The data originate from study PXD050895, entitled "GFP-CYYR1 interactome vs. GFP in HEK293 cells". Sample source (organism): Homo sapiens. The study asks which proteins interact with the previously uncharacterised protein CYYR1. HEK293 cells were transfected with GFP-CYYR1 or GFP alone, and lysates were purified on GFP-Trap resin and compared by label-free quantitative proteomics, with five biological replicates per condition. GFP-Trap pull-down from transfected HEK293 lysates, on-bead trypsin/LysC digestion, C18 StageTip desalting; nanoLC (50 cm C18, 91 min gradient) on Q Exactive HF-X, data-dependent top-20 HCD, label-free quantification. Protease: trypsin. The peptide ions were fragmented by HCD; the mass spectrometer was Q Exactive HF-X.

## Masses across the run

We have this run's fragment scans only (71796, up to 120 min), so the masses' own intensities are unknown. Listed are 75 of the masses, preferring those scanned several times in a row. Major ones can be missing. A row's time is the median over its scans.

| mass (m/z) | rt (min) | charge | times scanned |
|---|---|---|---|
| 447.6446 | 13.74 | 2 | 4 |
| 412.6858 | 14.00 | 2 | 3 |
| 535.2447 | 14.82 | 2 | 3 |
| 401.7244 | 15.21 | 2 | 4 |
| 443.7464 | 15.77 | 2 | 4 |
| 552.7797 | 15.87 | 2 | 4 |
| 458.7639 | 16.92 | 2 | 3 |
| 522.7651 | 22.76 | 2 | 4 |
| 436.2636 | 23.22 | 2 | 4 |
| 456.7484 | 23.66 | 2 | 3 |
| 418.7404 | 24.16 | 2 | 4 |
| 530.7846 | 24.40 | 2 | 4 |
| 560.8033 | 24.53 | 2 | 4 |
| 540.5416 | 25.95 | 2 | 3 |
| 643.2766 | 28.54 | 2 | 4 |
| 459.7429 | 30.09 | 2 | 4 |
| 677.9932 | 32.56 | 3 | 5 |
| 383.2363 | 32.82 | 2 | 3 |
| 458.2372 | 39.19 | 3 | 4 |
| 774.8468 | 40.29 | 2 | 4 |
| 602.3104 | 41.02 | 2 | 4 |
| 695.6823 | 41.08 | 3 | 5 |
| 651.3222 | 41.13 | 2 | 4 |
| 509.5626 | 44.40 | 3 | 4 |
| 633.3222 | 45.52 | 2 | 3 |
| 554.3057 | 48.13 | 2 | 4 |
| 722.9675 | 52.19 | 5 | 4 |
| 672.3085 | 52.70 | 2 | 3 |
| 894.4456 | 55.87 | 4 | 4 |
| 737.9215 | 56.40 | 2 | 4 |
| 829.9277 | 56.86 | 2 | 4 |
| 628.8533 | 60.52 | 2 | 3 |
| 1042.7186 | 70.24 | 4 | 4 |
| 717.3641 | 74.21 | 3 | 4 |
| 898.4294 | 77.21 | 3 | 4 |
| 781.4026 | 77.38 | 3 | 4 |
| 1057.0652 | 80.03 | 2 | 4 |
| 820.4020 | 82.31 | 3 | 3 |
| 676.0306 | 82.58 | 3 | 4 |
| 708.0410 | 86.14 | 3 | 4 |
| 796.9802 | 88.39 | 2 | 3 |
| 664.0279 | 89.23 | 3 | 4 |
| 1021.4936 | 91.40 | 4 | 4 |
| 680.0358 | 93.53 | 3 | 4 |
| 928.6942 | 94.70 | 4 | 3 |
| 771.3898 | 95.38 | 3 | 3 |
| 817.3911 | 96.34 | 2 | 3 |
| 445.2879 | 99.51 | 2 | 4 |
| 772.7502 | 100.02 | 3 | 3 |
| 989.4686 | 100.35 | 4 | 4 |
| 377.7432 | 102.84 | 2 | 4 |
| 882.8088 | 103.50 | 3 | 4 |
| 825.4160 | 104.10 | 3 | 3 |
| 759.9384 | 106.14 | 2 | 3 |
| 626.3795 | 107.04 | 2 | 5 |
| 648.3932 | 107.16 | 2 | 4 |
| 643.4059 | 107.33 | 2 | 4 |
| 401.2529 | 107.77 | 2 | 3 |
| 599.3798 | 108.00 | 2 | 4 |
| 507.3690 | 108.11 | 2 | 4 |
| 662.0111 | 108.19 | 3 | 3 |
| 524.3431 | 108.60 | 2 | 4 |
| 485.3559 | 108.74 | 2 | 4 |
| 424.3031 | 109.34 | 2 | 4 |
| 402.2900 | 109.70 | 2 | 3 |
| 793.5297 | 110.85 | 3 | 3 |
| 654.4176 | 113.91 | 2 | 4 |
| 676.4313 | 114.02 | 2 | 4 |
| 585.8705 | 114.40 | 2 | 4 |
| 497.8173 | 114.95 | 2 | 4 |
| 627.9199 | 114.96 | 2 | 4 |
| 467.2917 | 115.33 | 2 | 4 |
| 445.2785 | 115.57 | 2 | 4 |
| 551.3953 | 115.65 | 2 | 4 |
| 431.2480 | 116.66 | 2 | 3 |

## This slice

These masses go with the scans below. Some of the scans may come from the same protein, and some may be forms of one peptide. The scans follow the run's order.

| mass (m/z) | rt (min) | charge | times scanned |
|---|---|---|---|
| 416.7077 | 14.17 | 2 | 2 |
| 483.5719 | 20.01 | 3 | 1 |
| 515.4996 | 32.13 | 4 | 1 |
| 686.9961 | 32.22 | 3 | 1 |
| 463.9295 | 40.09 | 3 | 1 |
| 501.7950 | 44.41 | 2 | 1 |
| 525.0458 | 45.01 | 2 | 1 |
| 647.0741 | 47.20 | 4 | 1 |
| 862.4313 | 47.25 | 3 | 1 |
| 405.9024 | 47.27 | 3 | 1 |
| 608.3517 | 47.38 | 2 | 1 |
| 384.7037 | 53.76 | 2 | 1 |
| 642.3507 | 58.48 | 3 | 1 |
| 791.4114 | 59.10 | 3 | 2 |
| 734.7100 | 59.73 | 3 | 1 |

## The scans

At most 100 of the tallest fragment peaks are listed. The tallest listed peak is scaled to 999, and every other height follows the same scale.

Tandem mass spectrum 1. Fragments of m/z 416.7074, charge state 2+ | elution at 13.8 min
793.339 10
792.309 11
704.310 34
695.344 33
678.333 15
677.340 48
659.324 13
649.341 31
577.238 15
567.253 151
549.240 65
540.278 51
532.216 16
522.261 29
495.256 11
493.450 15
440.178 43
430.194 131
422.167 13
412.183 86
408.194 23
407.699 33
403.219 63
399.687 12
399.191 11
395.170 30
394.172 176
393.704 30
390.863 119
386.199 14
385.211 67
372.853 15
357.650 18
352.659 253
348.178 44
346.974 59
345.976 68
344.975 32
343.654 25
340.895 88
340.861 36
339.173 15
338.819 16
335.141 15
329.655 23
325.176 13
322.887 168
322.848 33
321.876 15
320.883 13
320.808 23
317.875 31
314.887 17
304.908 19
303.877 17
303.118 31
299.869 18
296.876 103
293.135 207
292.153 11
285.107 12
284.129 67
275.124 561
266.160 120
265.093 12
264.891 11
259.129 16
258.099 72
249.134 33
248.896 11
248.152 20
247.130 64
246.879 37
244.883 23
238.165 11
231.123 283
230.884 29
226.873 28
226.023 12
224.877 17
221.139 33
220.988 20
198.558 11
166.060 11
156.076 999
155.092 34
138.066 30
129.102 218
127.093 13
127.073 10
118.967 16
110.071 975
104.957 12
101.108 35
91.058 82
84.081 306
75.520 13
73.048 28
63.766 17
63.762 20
Rank 1: unidentified

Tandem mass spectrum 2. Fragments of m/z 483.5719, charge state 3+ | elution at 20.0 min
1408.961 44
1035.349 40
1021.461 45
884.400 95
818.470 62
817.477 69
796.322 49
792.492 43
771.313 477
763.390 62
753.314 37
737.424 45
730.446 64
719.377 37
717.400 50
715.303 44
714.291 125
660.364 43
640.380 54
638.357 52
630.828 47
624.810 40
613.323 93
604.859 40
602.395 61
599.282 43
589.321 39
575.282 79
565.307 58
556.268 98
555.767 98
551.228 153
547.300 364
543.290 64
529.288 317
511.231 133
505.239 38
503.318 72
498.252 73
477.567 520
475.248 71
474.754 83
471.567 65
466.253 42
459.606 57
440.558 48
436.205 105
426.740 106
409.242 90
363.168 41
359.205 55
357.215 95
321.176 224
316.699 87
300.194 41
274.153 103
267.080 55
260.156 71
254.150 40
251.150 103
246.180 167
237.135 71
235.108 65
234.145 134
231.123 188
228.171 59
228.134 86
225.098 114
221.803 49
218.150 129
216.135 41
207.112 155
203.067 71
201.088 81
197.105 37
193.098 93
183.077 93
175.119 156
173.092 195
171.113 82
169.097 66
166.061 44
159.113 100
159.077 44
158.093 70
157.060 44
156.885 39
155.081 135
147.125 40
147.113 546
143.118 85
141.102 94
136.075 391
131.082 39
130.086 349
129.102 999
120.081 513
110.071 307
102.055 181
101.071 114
Rank 1: EAVKHIGYDDSSK 0.99
Fragment ions: 147.113 (y1); 234.145 (y2); 321.176 (y3); 436.205 (y4); 551.228 (y5); 714.291 (y6); 771.313 (y7); 884.400 (y8); 1021.461 (y9); 511.231 (y9^2); 575.282 (y10^2); 624.810 (y11^2); 440.558 (y12^3); 201.088 (b2); 565.307 (b5); 129.102 (y1-H2O); 130.086 (y1-NH3); 216.135 (y2-H2O); 753.314 (y7-H2O); 183.077 (b2-H2O); 547.300 (b5-H2O); 274.153 (b5-H2O^2); 717.400 (b7-H2O); 359.205 (b7-H2O^2); 498.252 (b9-H2O^2); 555.767 (b10-H2O^2); 599.282 (b11-H2O^2); 102.055 (a1); 173.092 (a2); 477.567 (precursor-H2O^3); 143.118 (AV-CO internal); 171.113 (AV internal); 203.067 (DS internal); 228.171 (VK internal); 251.150 (HI internal); 110.071 (H immonium); 136.075 (Y immonium); 556.268 (b10-H2O^2 iso1)

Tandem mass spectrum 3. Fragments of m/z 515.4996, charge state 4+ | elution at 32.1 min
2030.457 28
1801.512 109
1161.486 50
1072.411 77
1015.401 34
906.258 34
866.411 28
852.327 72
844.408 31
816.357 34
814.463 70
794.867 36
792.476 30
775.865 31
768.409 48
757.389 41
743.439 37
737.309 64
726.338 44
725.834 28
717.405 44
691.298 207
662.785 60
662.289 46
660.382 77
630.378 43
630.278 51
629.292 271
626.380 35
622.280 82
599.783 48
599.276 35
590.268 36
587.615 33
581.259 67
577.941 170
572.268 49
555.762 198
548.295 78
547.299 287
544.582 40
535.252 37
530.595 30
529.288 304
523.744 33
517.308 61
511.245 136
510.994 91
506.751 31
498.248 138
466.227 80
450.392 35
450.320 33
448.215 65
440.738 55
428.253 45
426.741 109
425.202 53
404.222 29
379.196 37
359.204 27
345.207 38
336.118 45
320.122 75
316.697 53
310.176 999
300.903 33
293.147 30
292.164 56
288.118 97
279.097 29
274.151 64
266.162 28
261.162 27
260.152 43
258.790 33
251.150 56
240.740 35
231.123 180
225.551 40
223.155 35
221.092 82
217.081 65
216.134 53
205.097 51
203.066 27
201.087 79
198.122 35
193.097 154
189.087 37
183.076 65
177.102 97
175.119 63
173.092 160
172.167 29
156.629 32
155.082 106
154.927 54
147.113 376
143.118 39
Against scan 2, this peptide measures about 610.28 Da heavier. Shared peaks include that scan's b2 and y1. Shifted by that mass, divided by the ion's charge: that scan's y2 to 844.408 (y7 here), y5 to 1161.486 (y10 here), y9^2 to 816.357 (y14^2 here).
Rank 1: EAVKHIGYDDSSKGFDYK 0.99
Fragment ions: 147.113 (y1); 310.176 (y2); 425.202 (y3); 572.268 (y4); 629.292 (y5); 757.389 (y6); 379.196 (y6^2); 844.408 (y7); 466.227 (y8^2); 523.744 (y9^2); 1161.486 (y10); 581.259 (y10^2); 662.785 (y11^2); 691.298 (y12^2); 816.357 (y14^2); 544.582 (y14^3); 201.087 (b2); 428.253 (b4); 292.164 (y2-H2O); 293.147 (y2-NH3); 183.076 (b2-H2O); 547.299 (b5-H2O); 274.151 (b5-H2O^2); 660.382 (b6-H2O); 717.405 (b7-H2O); 359.204 (b7-H2O^2); 440.738 (b8-H2O^2); 498.248 (b9-H2O^2); 555.762 (b10-H2O^2); 599.276 (b11-H2O^2); 599.783 (b11-NH3^2); 866.411 (b16-H2O^2); 173.092 (a2); 510.994 (precursor-H2O^4); 511.245 (precursor-NH3^4); 177.102 (GF-CO internal); 193.097 (GY-CO internal); 198.122 (SK-H2O internal); 203.066 (DS internal); 205.097 (GF internal); 216.134 (SK internal); 221.092 (GY internal); 223.155 (HI-CO internal); 251.150 (HI internal); 266.162 (KH internal); 279.097 (YD internal); 320.122 (GFD internal); 336.118 (GYD internal)

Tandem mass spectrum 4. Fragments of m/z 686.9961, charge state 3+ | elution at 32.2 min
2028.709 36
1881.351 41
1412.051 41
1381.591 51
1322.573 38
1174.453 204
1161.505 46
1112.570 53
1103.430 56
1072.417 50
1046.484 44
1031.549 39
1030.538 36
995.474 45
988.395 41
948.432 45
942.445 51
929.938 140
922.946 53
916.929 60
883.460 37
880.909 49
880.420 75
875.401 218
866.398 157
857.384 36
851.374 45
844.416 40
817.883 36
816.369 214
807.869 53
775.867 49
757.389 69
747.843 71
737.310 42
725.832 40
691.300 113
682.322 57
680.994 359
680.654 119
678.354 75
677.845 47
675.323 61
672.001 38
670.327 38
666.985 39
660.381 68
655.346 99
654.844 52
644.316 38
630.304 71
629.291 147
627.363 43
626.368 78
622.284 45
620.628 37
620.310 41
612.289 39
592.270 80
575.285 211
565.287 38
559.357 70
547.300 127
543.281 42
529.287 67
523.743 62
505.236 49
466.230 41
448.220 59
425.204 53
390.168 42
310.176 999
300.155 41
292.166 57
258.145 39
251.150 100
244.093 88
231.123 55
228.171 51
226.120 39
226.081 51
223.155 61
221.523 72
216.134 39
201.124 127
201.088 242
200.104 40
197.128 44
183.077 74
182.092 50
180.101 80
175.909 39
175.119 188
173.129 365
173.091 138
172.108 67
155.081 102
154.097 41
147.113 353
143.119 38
The same neutral mass as scan 3, in a different charge state and at about the same time. The peaks in common include that scan's y5, y6, y7, y8^2, y9^2, y10, y12^2 and y14^2.
Rank 1: EAVKHIGYDDSSKGFDYK 0.99
Fragment ions: 147.113 (y1); 310.176 (y2); 425.204 (y3); 629.291 (y5); 757.389 (y6); 844.416 (y7); 466.230 (y8^2); 1046.484 (y9); 523.743 (y9^2); 1161.505 (y10); 1381.591 (y12); 691.300 (y12^2); 747.843 (y13^2); 816.369 (y14^2); 880.420 (y15^2); 201.088 (b2); 300.155 (b3); 875.401 (b16^2); 292.166 (y2-H2O); 183.077 (b2-H2O); 547.300 (b5-H2O); 660.381 (b6-H2O); 866.398 (b16-H2O^2); 948.432 (b17-NH3^2); 173.091 (a2); 680.994 (precursor-H2O^3); 216.134 (SK internal); 223.155 (HI-CO internal); 228.171 (VK internal); 251.150 (HI internal); 448.220 (KGFD internal)

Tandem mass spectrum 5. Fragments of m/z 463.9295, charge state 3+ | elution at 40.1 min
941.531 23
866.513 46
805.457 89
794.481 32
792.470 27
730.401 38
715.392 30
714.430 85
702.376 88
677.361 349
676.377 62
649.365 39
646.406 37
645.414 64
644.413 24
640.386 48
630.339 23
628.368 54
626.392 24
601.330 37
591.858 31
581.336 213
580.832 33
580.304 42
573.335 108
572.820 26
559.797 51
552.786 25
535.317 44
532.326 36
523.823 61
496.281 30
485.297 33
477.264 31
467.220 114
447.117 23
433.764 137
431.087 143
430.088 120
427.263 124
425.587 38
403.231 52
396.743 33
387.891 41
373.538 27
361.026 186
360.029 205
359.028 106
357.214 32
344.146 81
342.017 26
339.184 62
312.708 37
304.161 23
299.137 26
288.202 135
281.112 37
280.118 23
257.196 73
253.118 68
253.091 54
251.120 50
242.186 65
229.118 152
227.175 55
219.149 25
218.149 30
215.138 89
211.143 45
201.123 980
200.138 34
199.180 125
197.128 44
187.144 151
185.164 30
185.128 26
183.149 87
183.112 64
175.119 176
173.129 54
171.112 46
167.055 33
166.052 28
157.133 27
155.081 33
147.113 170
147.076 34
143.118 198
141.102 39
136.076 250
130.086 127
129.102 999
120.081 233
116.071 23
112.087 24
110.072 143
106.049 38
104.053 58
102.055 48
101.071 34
Rank 1: DLDLKKPIYQ(+0.98)R 0.99
Fragment ions: 175.119 (y1); 304.161 (y2); 467.220 (y3); 580.304 (y4); 677.361 (y5); 339.184 (y5^2); 805.457 (y6); 403.231 (y6^2); 523.823 (y8^2); 581.336 (y9^2); 387.891 (y9^3); 425.587 (y10^3); 229.118 (b2); 344.146 (b3); 357.214 (b6^2); 572.820 (y9-NH3^2); 792.470 (b7-H2O); 201.123 (a2); 112.087 (R-NH3 immonium); 136.076 (Y immonium)

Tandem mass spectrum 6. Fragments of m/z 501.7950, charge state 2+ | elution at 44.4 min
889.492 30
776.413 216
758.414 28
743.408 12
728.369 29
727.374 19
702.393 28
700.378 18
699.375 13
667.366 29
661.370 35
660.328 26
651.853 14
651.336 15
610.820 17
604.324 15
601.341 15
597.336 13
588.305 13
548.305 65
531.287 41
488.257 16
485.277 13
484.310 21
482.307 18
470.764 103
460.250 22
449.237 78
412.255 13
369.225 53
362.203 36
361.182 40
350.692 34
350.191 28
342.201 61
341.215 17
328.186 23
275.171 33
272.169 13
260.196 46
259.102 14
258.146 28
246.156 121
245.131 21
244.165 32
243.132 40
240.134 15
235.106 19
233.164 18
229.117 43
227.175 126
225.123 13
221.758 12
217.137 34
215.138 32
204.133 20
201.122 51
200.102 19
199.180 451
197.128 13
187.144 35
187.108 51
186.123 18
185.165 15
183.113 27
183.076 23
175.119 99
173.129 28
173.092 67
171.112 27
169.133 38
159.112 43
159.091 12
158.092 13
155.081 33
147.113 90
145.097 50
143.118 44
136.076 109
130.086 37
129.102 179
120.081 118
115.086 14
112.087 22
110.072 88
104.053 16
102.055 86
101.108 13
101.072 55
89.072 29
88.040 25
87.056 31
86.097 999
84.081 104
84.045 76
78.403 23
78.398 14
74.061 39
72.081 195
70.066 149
Rank 1: LIDIVSSQK 0.99
Fragment ions: 147.113 (y1); 275.171 (y2); 362.203 (y3); 449.237 (y4); 225.123 (y4^2); 548.305 (y5); 776.413 (y7); 889.492 (y8); 227.175 (b2); 342.201 (b3); 129.102 (y1-H2O); 130.086 (y1-NH3); 258.146 (y2-NH3); 199.180 (a2); 159.112 (VS-CO internal); 187.108 (VS internal); 201.122 (ID-CO internal); 229.117 (ID internal); 328.186 (DIV internal); 72.081 (V immonium); 84.045 (Q-NH3 immonium); 84.081 (K-NH3 immonium); 86.097 (L/I immonium); 88.040 (D immonium); 101.072 (Q immonium); 101.108 (K immonium)

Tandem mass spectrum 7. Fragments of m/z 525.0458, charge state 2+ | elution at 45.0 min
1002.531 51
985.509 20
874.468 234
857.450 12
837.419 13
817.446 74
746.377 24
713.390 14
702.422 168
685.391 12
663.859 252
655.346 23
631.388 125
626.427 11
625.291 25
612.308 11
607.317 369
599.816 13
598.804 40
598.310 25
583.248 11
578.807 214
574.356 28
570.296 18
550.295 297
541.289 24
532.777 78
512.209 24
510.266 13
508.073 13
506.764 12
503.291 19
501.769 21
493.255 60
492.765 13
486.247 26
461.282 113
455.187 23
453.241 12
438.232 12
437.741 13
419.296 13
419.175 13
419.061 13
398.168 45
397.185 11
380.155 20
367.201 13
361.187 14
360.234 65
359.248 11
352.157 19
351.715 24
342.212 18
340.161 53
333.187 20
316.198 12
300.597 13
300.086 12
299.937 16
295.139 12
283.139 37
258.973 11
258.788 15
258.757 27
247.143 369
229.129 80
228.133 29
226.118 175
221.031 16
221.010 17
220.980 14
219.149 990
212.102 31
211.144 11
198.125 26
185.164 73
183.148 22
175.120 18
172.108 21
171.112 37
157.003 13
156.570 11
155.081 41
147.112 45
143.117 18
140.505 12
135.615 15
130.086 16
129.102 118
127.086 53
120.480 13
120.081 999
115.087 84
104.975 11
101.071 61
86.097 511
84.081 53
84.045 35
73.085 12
Rank 1: no peptide assigned

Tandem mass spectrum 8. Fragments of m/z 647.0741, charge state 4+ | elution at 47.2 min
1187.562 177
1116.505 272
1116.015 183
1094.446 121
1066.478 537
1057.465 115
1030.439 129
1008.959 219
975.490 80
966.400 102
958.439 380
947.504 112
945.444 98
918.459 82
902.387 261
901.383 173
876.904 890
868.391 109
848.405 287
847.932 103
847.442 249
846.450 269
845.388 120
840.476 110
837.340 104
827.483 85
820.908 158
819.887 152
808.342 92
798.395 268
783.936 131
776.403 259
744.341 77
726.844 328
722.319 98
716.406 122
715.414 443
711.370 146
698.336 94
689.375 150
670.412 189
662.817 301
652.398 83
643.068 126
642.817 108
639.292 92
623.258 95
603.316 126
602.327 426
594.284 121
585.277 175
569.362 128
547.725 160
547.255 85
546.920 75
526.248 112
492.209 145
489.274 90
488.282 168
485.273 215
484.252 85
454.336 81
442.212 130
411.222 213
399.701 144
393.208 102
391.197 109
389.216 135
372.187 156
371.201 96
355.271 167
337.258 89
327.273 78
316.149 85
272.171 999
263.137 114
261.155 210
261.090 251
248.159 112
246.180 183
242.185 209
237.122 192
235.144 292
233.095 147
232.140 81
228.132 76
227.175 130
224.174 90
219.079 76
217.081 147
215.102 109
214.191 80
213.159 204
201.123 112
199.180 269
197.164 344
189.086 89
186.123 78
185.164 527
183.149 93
Rank 1: KIIVDTYGGWGAHGGGAFSGKDYTK 0.99
Fragment ions: 248.159 (y2); 411.222 (y3); 526.248 (y4); 711.370 (y6); 798.395 (y7); 399.701 (y7^2); 1187.562 (y12); 594.284 (y12^2); 662.817 (y13^2); 442.212 (y13^3); 698.336 (y14^2); 726.844 (y15^2); 819.887 (y16^2); 546.920 (y16^3); 876.904 (y18^2); 958.439 (y19^2); 639.292 (y19^3); 1008.959 (y20^2); 1066.478 (y21^2); 1116.015 (y22^2); 744.341 (y22^3); 242.185 (b2); 355.271 (b3); 454.336 (b4); 569.362 (b5); 670.412 (b6); 947.504 (b9); 820.908 (b17^2); 393.208 (y3-H2O); 585.277 (y12-H2O^2); 868.391 (y18-NH3^2); 1057.465 (y21-H2O^2); 224.174 (b2-H2O); 337.258 (b3-H2O); 652.398 (b6-H2O); 214.191 (a2); 327.273 (a3); 642.817 (precursor-NH3^4); 185.164 (IV-CO internal); 186.123 (GK internal); 189.086 (DT-CO internal); 199.180 (II-CO internal); 213.159 (IV internal); 215.102 (VD internal); 217.081 (DT internal); 227.175 (II internal); 316.149 (VDT internal); 547.255 (y16^3 iso1); 643.068 (precursor-NH3^4 iso1)
Probable second peptide in the scan: MSM(+15.99)KEVDEQMLNVQNK, 3+, precursor 647.30. Ions: 219.079 (b2); 261.155 (y2); 488.282 (y4); 602.327 (y5); 722.319 (b6); 837.340 (b7); 846.450 (y7); 1094.446 (b9)

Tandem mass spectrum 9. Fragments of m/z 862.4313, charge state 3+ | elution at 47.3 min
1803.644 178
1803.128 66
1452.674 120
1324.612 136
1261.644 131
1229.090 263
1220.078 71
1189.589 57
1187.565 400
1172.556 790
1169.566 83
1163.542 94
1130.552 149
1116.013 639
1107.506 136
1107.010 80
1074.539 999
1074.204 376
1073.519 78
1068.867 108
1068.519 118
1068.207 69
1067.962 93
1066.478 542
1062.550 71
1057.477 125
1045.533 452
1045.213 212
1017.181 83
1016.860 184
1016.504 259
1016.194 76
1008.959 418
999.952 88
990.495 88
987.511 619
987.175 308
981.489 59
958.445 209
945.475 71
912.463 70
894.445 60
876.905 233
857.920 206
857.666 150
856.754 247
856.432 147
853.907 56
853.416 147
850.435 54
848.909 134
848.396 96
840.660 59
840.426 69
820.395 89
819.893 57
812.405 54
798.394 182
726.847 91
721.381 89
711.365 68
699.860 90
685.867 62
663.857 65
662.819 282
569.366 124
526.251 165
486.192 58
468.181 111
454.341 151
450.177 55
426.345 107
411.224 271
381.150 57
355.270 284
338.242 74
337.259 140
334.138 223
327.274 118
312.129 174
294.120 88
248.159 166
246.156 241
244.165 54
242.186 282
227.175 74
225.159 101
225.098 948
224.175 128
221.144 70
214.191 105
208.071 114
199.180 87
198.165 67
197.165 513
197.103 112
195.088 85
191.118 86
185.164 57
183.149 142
Same neutral mass as scan 8, at another charge and at about the same time. Shared peaks include scan 8's y13^2, y15^2, y16^2, y18^2, y19^2, y20^2, y21^2 and y22^2.
Rank 1: KIIVDTYGGWGAHGGGAFSGKDYTK 0.99
Fragment ions: 248.159 (y2); 411.224 (y3); 526.251 (y4); 711.365 (y6); 798.394 (y7); 945.475 (y8); 1016.504 (y9); 1073.519 (y10); 1130.552 (y11); 1187.565 (y12); 1324.612 (y13); 662.819 (y13^2); 1452.674 (y15); 726.847 (y15^2); 819.893 (y16^2); 848.396 (y17^2); 876.905 (y18^2); 958.445 (y19^2); 1008.959 (y20^2); 1066.478 (y21^2); 1116.013 (y22^2); 1172.556 (y23^2); 1229.090 (y24^2); 242.186 (b2); 355.270 (b3); 454.341 (b4); 569.366 (b5); 1261.644 (b12); 699.860 (b13^2); 894.445 (b18^2); 1169.566 (b23^2); 1220.078 (b24^2); 999.952 (y20-H2O^2); 1057.477 (y21-H2O^2); 1107.010 (y22-H2O^2); 1107.506 (y22-NH3^2); 1163.542 (y23-H2O^2); 224.175 (b2-H2O); 225.159 (b2-NH3); 337.259 (b3-H2O); 338.242 (b3-NH3); 812.405 (b17-NH3^2); 214.191 (a2); 327.274 (a3); 426.345 (a4); 856.432 (precursor-H2O^3); 856.754 (precursor-NH3^3); 195.088 (HG internal); 199.180 (II-CO internal); 227.175 (II internal); 820.395 (y16^2 iso1)

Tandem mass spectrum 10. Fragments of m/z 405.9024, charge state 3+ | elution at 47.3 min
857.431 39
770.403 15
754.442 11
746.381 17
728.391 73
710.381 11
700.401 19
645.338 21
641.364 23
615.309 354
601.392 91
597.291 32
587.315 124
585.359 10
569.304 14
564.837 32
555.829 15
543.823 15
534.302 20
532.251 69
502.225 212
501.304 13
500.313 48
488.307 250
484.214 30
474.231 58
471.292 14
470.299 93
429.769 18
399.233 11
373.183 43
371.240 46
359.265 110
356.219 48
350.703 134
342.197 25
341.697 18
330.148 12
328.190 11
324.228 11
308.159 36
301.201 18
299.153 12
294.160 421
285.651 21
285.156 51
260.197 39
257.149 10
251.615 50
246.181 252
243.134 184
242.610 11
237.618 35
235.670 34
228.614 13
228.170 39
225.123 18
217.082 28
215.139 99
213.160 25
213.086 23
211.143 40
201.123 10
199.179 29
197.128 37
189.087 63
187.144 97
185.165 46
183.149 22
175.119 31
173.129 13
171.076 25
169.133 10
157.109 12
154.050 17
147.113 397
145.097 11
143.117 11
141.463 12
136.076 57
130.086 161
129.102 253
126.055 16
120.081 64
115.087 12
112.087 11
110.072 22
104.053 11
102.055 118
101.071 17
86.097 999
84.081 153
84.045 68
Rank 1: SERELLEIVK 0.99
Fragment ions: 147.113 (y1); 246.181 (y2); 359.265 (y3); 488.307 (y4); 601.392 (y5); 301.201 (y5^2); 500.313 (y8^2); 564.837 (y9^2); 217.082 (b2); 373.183 (b3); 502.225 (b4); 251.615 (b4^2); 615.309 (b5); 308.159 (b5^2); 728.391 (b6); 857.431 (b7); 129.102 (y1-H2O); 130.086 (y1-NH3); 228.170 (y2-H2O); 470.299 (y4-H2O); 555.829 (y9-H2O^2); 484.214 (b4-H2O); 242.610 (b4-H2O^2); 299.153 (b5-H2O^2); 710.381 (b6-H2O); 189.087 (a2); 474.231 (a4); 587.315 (a5); 700.401 (a6); 185.165 (IV-CO internal); 213.160 (IV internal); 215.139 (EL-CO internal); 225.123 (EL-H2O internal); 243.134 (EL internal); 356.219 (ELL internal); 399.233 (REL internal); 84.045 (E-H2O immonium); 84.081 (K-NH3 immonium); 86.097 (L/I immonium); 102.055 (E immonium); 112.087 (R-NH3 immonium)

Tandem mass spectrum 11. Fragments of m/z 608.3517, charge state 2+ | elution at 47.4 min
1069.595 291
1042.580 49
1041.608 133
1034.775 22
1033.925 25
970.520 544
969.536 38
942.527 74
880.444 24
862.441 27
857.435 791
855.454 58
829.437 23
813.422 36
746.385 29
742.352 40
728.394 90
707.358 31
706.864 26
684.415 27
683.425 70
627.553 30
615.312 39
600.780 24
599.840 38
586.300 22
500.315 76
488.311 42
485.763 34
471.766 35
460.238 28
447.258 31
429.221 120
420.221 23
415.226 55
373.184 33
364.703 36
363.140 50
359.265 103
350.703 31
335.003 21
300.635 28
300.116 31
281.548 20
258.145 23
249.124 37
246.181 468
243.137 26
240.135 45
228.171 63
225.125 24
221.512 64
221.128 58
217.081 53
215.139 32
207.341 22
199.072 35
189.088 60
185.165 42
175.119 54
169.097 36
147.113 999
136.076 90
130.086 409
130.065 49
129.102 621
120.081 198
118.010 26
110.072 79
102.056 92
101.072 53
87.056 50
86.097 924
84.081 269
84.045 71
The same neutral mass as scan 10, at another charge and at about the same time. Shared peaks include scan 10's b5, b6, b7, y1, y2, y3, y4 and y8^2.
Rank 1: SERELLEIVK 0.99
Fragment ions: 147.113 (y1); 246.181 (y2); 359.265 (y3); 488.311 (y4); 500.315 (y8^2); 217.081 (b2); 373.184 (b3); 615.312 (b5); 728.394 (b6); 364.703 (b6^2); 857.435 (b7); 429.221 (b7^2); 970.520 (b8); 485.763 (b8^2); 1069.595 (b9); 129.102 (y1-H2O); 130.086 (y1-NH3); 228.171 (y2-H2O); 199.072 (b2-H2O); 420.221 (b7-H2O^2); 189.088 (a2); 829.437 (a7); 942.527 (a8); 599.840 (precursor-NH3^2); 84.045 (E-H2O immonium); 84.081 (K-NH3 immonium); 86.097 (L/I immonium); 102.056 (E immonium)

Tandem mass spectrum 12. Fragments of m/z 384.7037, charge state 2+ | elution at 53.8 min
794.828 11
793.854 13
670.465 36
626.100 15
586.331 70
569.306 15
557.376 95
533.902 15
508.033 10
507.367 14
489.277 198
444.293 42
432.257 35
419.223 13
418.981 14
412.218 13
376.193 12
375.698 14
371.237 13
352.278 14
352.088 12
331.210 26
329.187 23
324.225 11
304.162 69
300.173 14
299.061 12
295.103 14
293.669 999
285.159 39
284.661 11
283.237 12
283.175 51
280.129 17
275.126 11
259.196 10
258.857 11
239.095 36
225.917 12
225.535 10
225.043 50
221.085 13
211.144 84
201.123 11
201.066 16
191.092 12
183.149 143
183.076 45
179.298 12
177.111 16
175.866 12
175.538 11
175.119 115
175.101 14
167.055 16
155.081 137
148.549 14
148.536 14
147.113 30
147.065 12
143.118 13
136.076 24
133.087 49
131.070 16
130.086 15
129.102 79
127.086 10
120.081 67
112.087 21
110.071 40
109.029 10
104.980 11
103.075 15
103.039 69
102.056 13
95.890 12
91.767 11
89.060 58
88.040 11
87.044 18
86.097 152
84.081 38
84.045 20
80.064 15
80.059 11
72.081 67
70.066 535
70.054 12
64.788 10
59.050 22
Rank 1: unassigned

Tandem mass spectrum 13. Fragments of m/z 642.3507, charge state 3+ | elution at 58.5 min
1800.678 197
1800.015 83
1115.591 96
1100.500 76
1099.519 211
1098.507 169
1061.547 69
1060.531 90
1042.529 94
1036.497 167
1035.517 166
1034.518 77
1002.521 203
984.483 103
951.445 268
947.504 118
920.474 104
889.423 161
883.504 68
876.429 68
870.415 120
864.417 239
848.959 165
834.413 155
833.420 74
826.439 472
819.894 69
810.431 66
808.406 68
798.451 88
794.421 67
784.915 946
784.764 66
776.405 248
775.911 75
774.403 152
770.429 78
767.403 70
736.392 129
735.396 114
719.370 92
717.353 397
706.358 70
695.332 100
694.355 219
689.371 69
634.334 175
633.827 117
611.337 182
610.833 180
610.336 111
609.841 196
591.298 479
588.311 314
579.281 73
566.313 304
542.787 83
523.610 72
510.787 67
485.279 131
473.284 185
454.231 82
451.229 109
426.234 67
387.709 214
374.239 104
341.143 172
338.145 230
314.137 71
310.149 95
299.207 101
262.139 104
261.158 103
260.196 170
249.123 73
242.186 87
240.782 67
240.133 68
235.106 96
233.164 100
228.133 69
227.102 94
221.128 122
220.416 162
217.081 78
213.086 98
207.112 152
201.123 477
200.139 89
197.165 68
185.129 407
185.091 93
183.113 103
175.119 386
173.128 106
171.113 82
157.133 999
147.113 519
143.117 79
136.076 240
Rank 1: DIKPENLLLDERDNLK 0.99
Fragment ions: 147.113 (y1); 260.196 (y2); 374.239 (y3); 774.403 (y6); 387.709 (y6^2); 889.423 (y7); 1002.521 (y8); 1115.591 (y9); 736.392 (y12^2); 784.915 (y13^2); 523.610 (y13^3); 848.959 (y14^2); 566.313 (y14^3); 810.431 (b7); 776.405 (b13^2); 833.420 (b14^2); 242.186 (y2-H2O); 775.911 (y13-H2O^2); 767.403 (b13-H2O^2); 201.123 (a2); 341.143 (PEN internal); 454.231 (PENL internal)

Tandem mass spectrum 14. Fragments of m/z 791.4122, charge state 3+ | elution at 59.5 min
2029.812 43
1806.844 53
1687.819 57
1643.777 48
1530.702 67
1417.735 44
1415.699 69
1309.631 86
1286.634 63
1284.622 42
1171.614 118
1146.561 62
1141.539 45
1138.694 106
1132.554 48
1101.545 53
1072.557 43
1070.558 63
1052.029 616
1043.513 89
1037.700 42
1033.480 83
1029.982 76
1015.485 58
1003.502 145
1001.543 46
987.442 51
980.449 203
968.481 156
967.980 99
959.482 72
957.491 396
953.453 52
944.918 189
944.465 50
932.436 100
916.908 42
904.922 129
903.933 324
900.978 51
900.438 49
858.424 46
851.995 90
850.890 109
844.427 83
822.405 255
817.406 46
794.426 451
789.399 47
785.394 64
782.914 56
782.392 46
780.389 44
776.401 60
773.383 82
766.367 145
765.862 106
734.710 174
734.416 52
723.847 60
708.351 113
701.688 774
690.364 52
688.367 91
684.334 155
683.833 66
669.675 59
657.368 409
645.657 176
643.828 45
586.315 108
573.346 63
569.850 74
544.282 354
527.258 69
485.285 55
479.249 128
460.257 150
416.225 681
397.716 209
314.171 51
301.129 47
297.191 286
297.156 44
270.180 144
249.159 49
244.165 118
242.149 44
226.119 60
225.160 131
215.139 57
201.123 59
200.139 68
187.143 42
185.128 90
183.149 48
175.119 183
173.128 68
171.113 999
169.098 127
Rank 1: AVVPAKYLDEDTIYHLQPSGR 0.99
Fragment ions: 175.119 (y1); 416.225 (y4); 544.282 (y5); 657.368 (y6); 794.426 (y7); 397.716 (y7^2); 957.491 (y8); 479.249 (y8^2); 1070.558 (y9); 1171.614 (y10); 586.315 (y10^2); 1286.634 (y11); 643.828 (y11^2); 1415.699 (y12); 708.351 (y12^2); 1530.702 (y13); 765.862 (y13^2); 1643.777 (y14); 822.405 (y14^2); 1806.844 (y15); 903.933 (y15^2); 967.980 (y16^2); 1003.502 (y17^2); 1052.029 (y18^2); 701.688 (y18^3); 1101.545 (y19^2); 734.710 (y19^3); 171.113 (b2); 270.180 (b3); 858.424 (b15^2); 527.258 (y5-NH3); 959.482 (y16-NH3^2); 1043.513 (y18-NH3^2); 169.098 (PA internal); 187.143 (TI-CO internal); 200.139 (AK internal); 215.139 (TI internal); 226.119 (QP internal); 242.149 (LQ internal); 297.191 (PAK internal); 301.129 (YH internal); 460.257 (PAKY internal); 688.367 (PAKYLD internal); 766.367 (y13^2 iso1); 968.481 (y16^2 iso1)

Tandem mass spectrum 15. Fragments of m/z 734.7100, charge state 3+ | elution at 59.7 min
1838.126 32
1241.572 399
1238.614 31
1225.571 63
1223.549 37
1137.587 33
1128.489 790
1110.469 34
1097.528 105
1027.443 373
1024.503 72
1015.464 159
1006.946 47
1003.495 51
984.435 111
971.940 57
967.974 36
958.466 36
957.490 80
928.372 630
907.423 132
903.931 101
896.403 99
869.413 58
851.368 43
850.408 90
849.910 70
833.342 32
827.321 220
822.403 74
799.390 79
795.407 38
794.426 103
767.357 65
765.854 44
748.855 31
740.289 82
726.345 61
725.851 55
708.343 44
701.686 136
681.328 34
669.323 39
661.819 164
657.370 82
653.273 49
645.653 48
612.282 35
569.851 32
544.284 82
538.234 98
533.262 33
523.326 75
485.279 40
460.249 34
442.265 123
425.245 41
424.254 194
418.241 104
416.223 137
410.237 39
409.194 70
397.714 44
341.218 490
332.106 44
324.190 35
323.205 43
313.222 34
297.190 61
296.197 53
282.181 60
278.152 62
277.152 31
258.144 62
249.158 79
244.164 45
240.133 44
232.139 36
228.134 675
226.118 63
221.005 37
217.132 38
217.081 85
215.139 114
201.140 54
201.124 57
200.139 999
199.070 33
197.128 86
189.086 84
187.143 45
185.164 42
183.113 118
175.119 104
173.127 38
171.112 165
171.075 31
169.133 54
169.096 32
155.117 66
Against scan 14, this peptide measures about 170.11 Da lighter. Recurring here: that scan's y8, y12^2, y13^2, y14^2, y15^2, y16^2, y17^2 and y18^3.
Rank 1: VPAKYLDEDTIYHLQPSGR 0.90
Fragment ions: 175.119 (y1); 232.139 (y2); 416.223 (y4); 544.284 (y5); 657.370 (y6); 794.426 (y7); 397.714 (y7^2); 957.490 (y8); 708.343 (y12^2); 765.854 (y13^2); 822.403 (y14^2); 903.931 (y15^2); 967.974 (y16^2); 645.653 (y16^3); 1003.495 (y17^2); 701.686 (y18^3); 197.128 (b2); 169.133 (a2)

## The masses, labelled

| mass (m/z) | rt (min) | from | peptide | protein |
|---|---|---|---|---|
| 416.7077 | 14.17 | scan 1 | unknown | - |
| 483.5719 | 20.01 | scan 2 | EAVKHIGYDDSSK | MAT2A |
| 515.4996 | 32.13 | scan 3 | EAVKHIGYDDSSKGFDYK | MAT2A |
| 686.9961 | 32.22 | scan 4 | EAVKHIGYDDSSKGFDYK | MAT2A |
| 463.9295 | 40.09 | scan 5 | DLDLKKPIYQ(+0.98)R | MAT2A |
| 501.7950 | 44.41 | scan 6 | LIDIVSSQK | CHEK1 |
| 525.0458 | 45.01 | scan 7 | unknown | - |
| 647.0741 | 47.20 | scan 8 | KIIVDTYGGWGAHGGGAFSGKDYTK | MAT2A (or a close relative) |
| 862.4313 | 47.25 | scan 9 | KIIVDTYGGWGAHGGGAFSGKDYTK | MAT2A (or a close relative) |
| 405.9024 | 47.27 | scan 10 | SERELLEIVK | MAT2A |
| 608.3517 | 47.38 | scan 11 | SERELLEIVK | MAT2A |
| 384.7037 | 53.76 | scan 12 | unknown | - |
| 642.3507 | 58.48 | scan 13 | DIKPENLLLDERDNLK | CHEK1 |
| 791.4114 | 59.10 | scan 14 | AVVPAKYLDEDTIYHLQPSGR | MAT2A |
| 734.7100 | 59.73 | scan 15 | VPAKYLDEDTIYHLQPSGR | MAT2A |

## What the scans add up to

- Scans 2, 3, 4, 5, 8, 9, 10, 11, 14 and 15: 7 peptides of S-adenosylmethionine synthase isoform type-2 (MAT2A, P31153). These scans cover residues 85-102, 229-249, 265-289, 341-350 and 363-373 of its 395 residues. 1 of the peptides could also come from a close relative.
- Scans 6 and 13: 2 peptides of Serine/threonine-protein kinase Chk1 (CHEK1, O14757). These scans cover residues 130-145 and 462-470 of its 476 residues.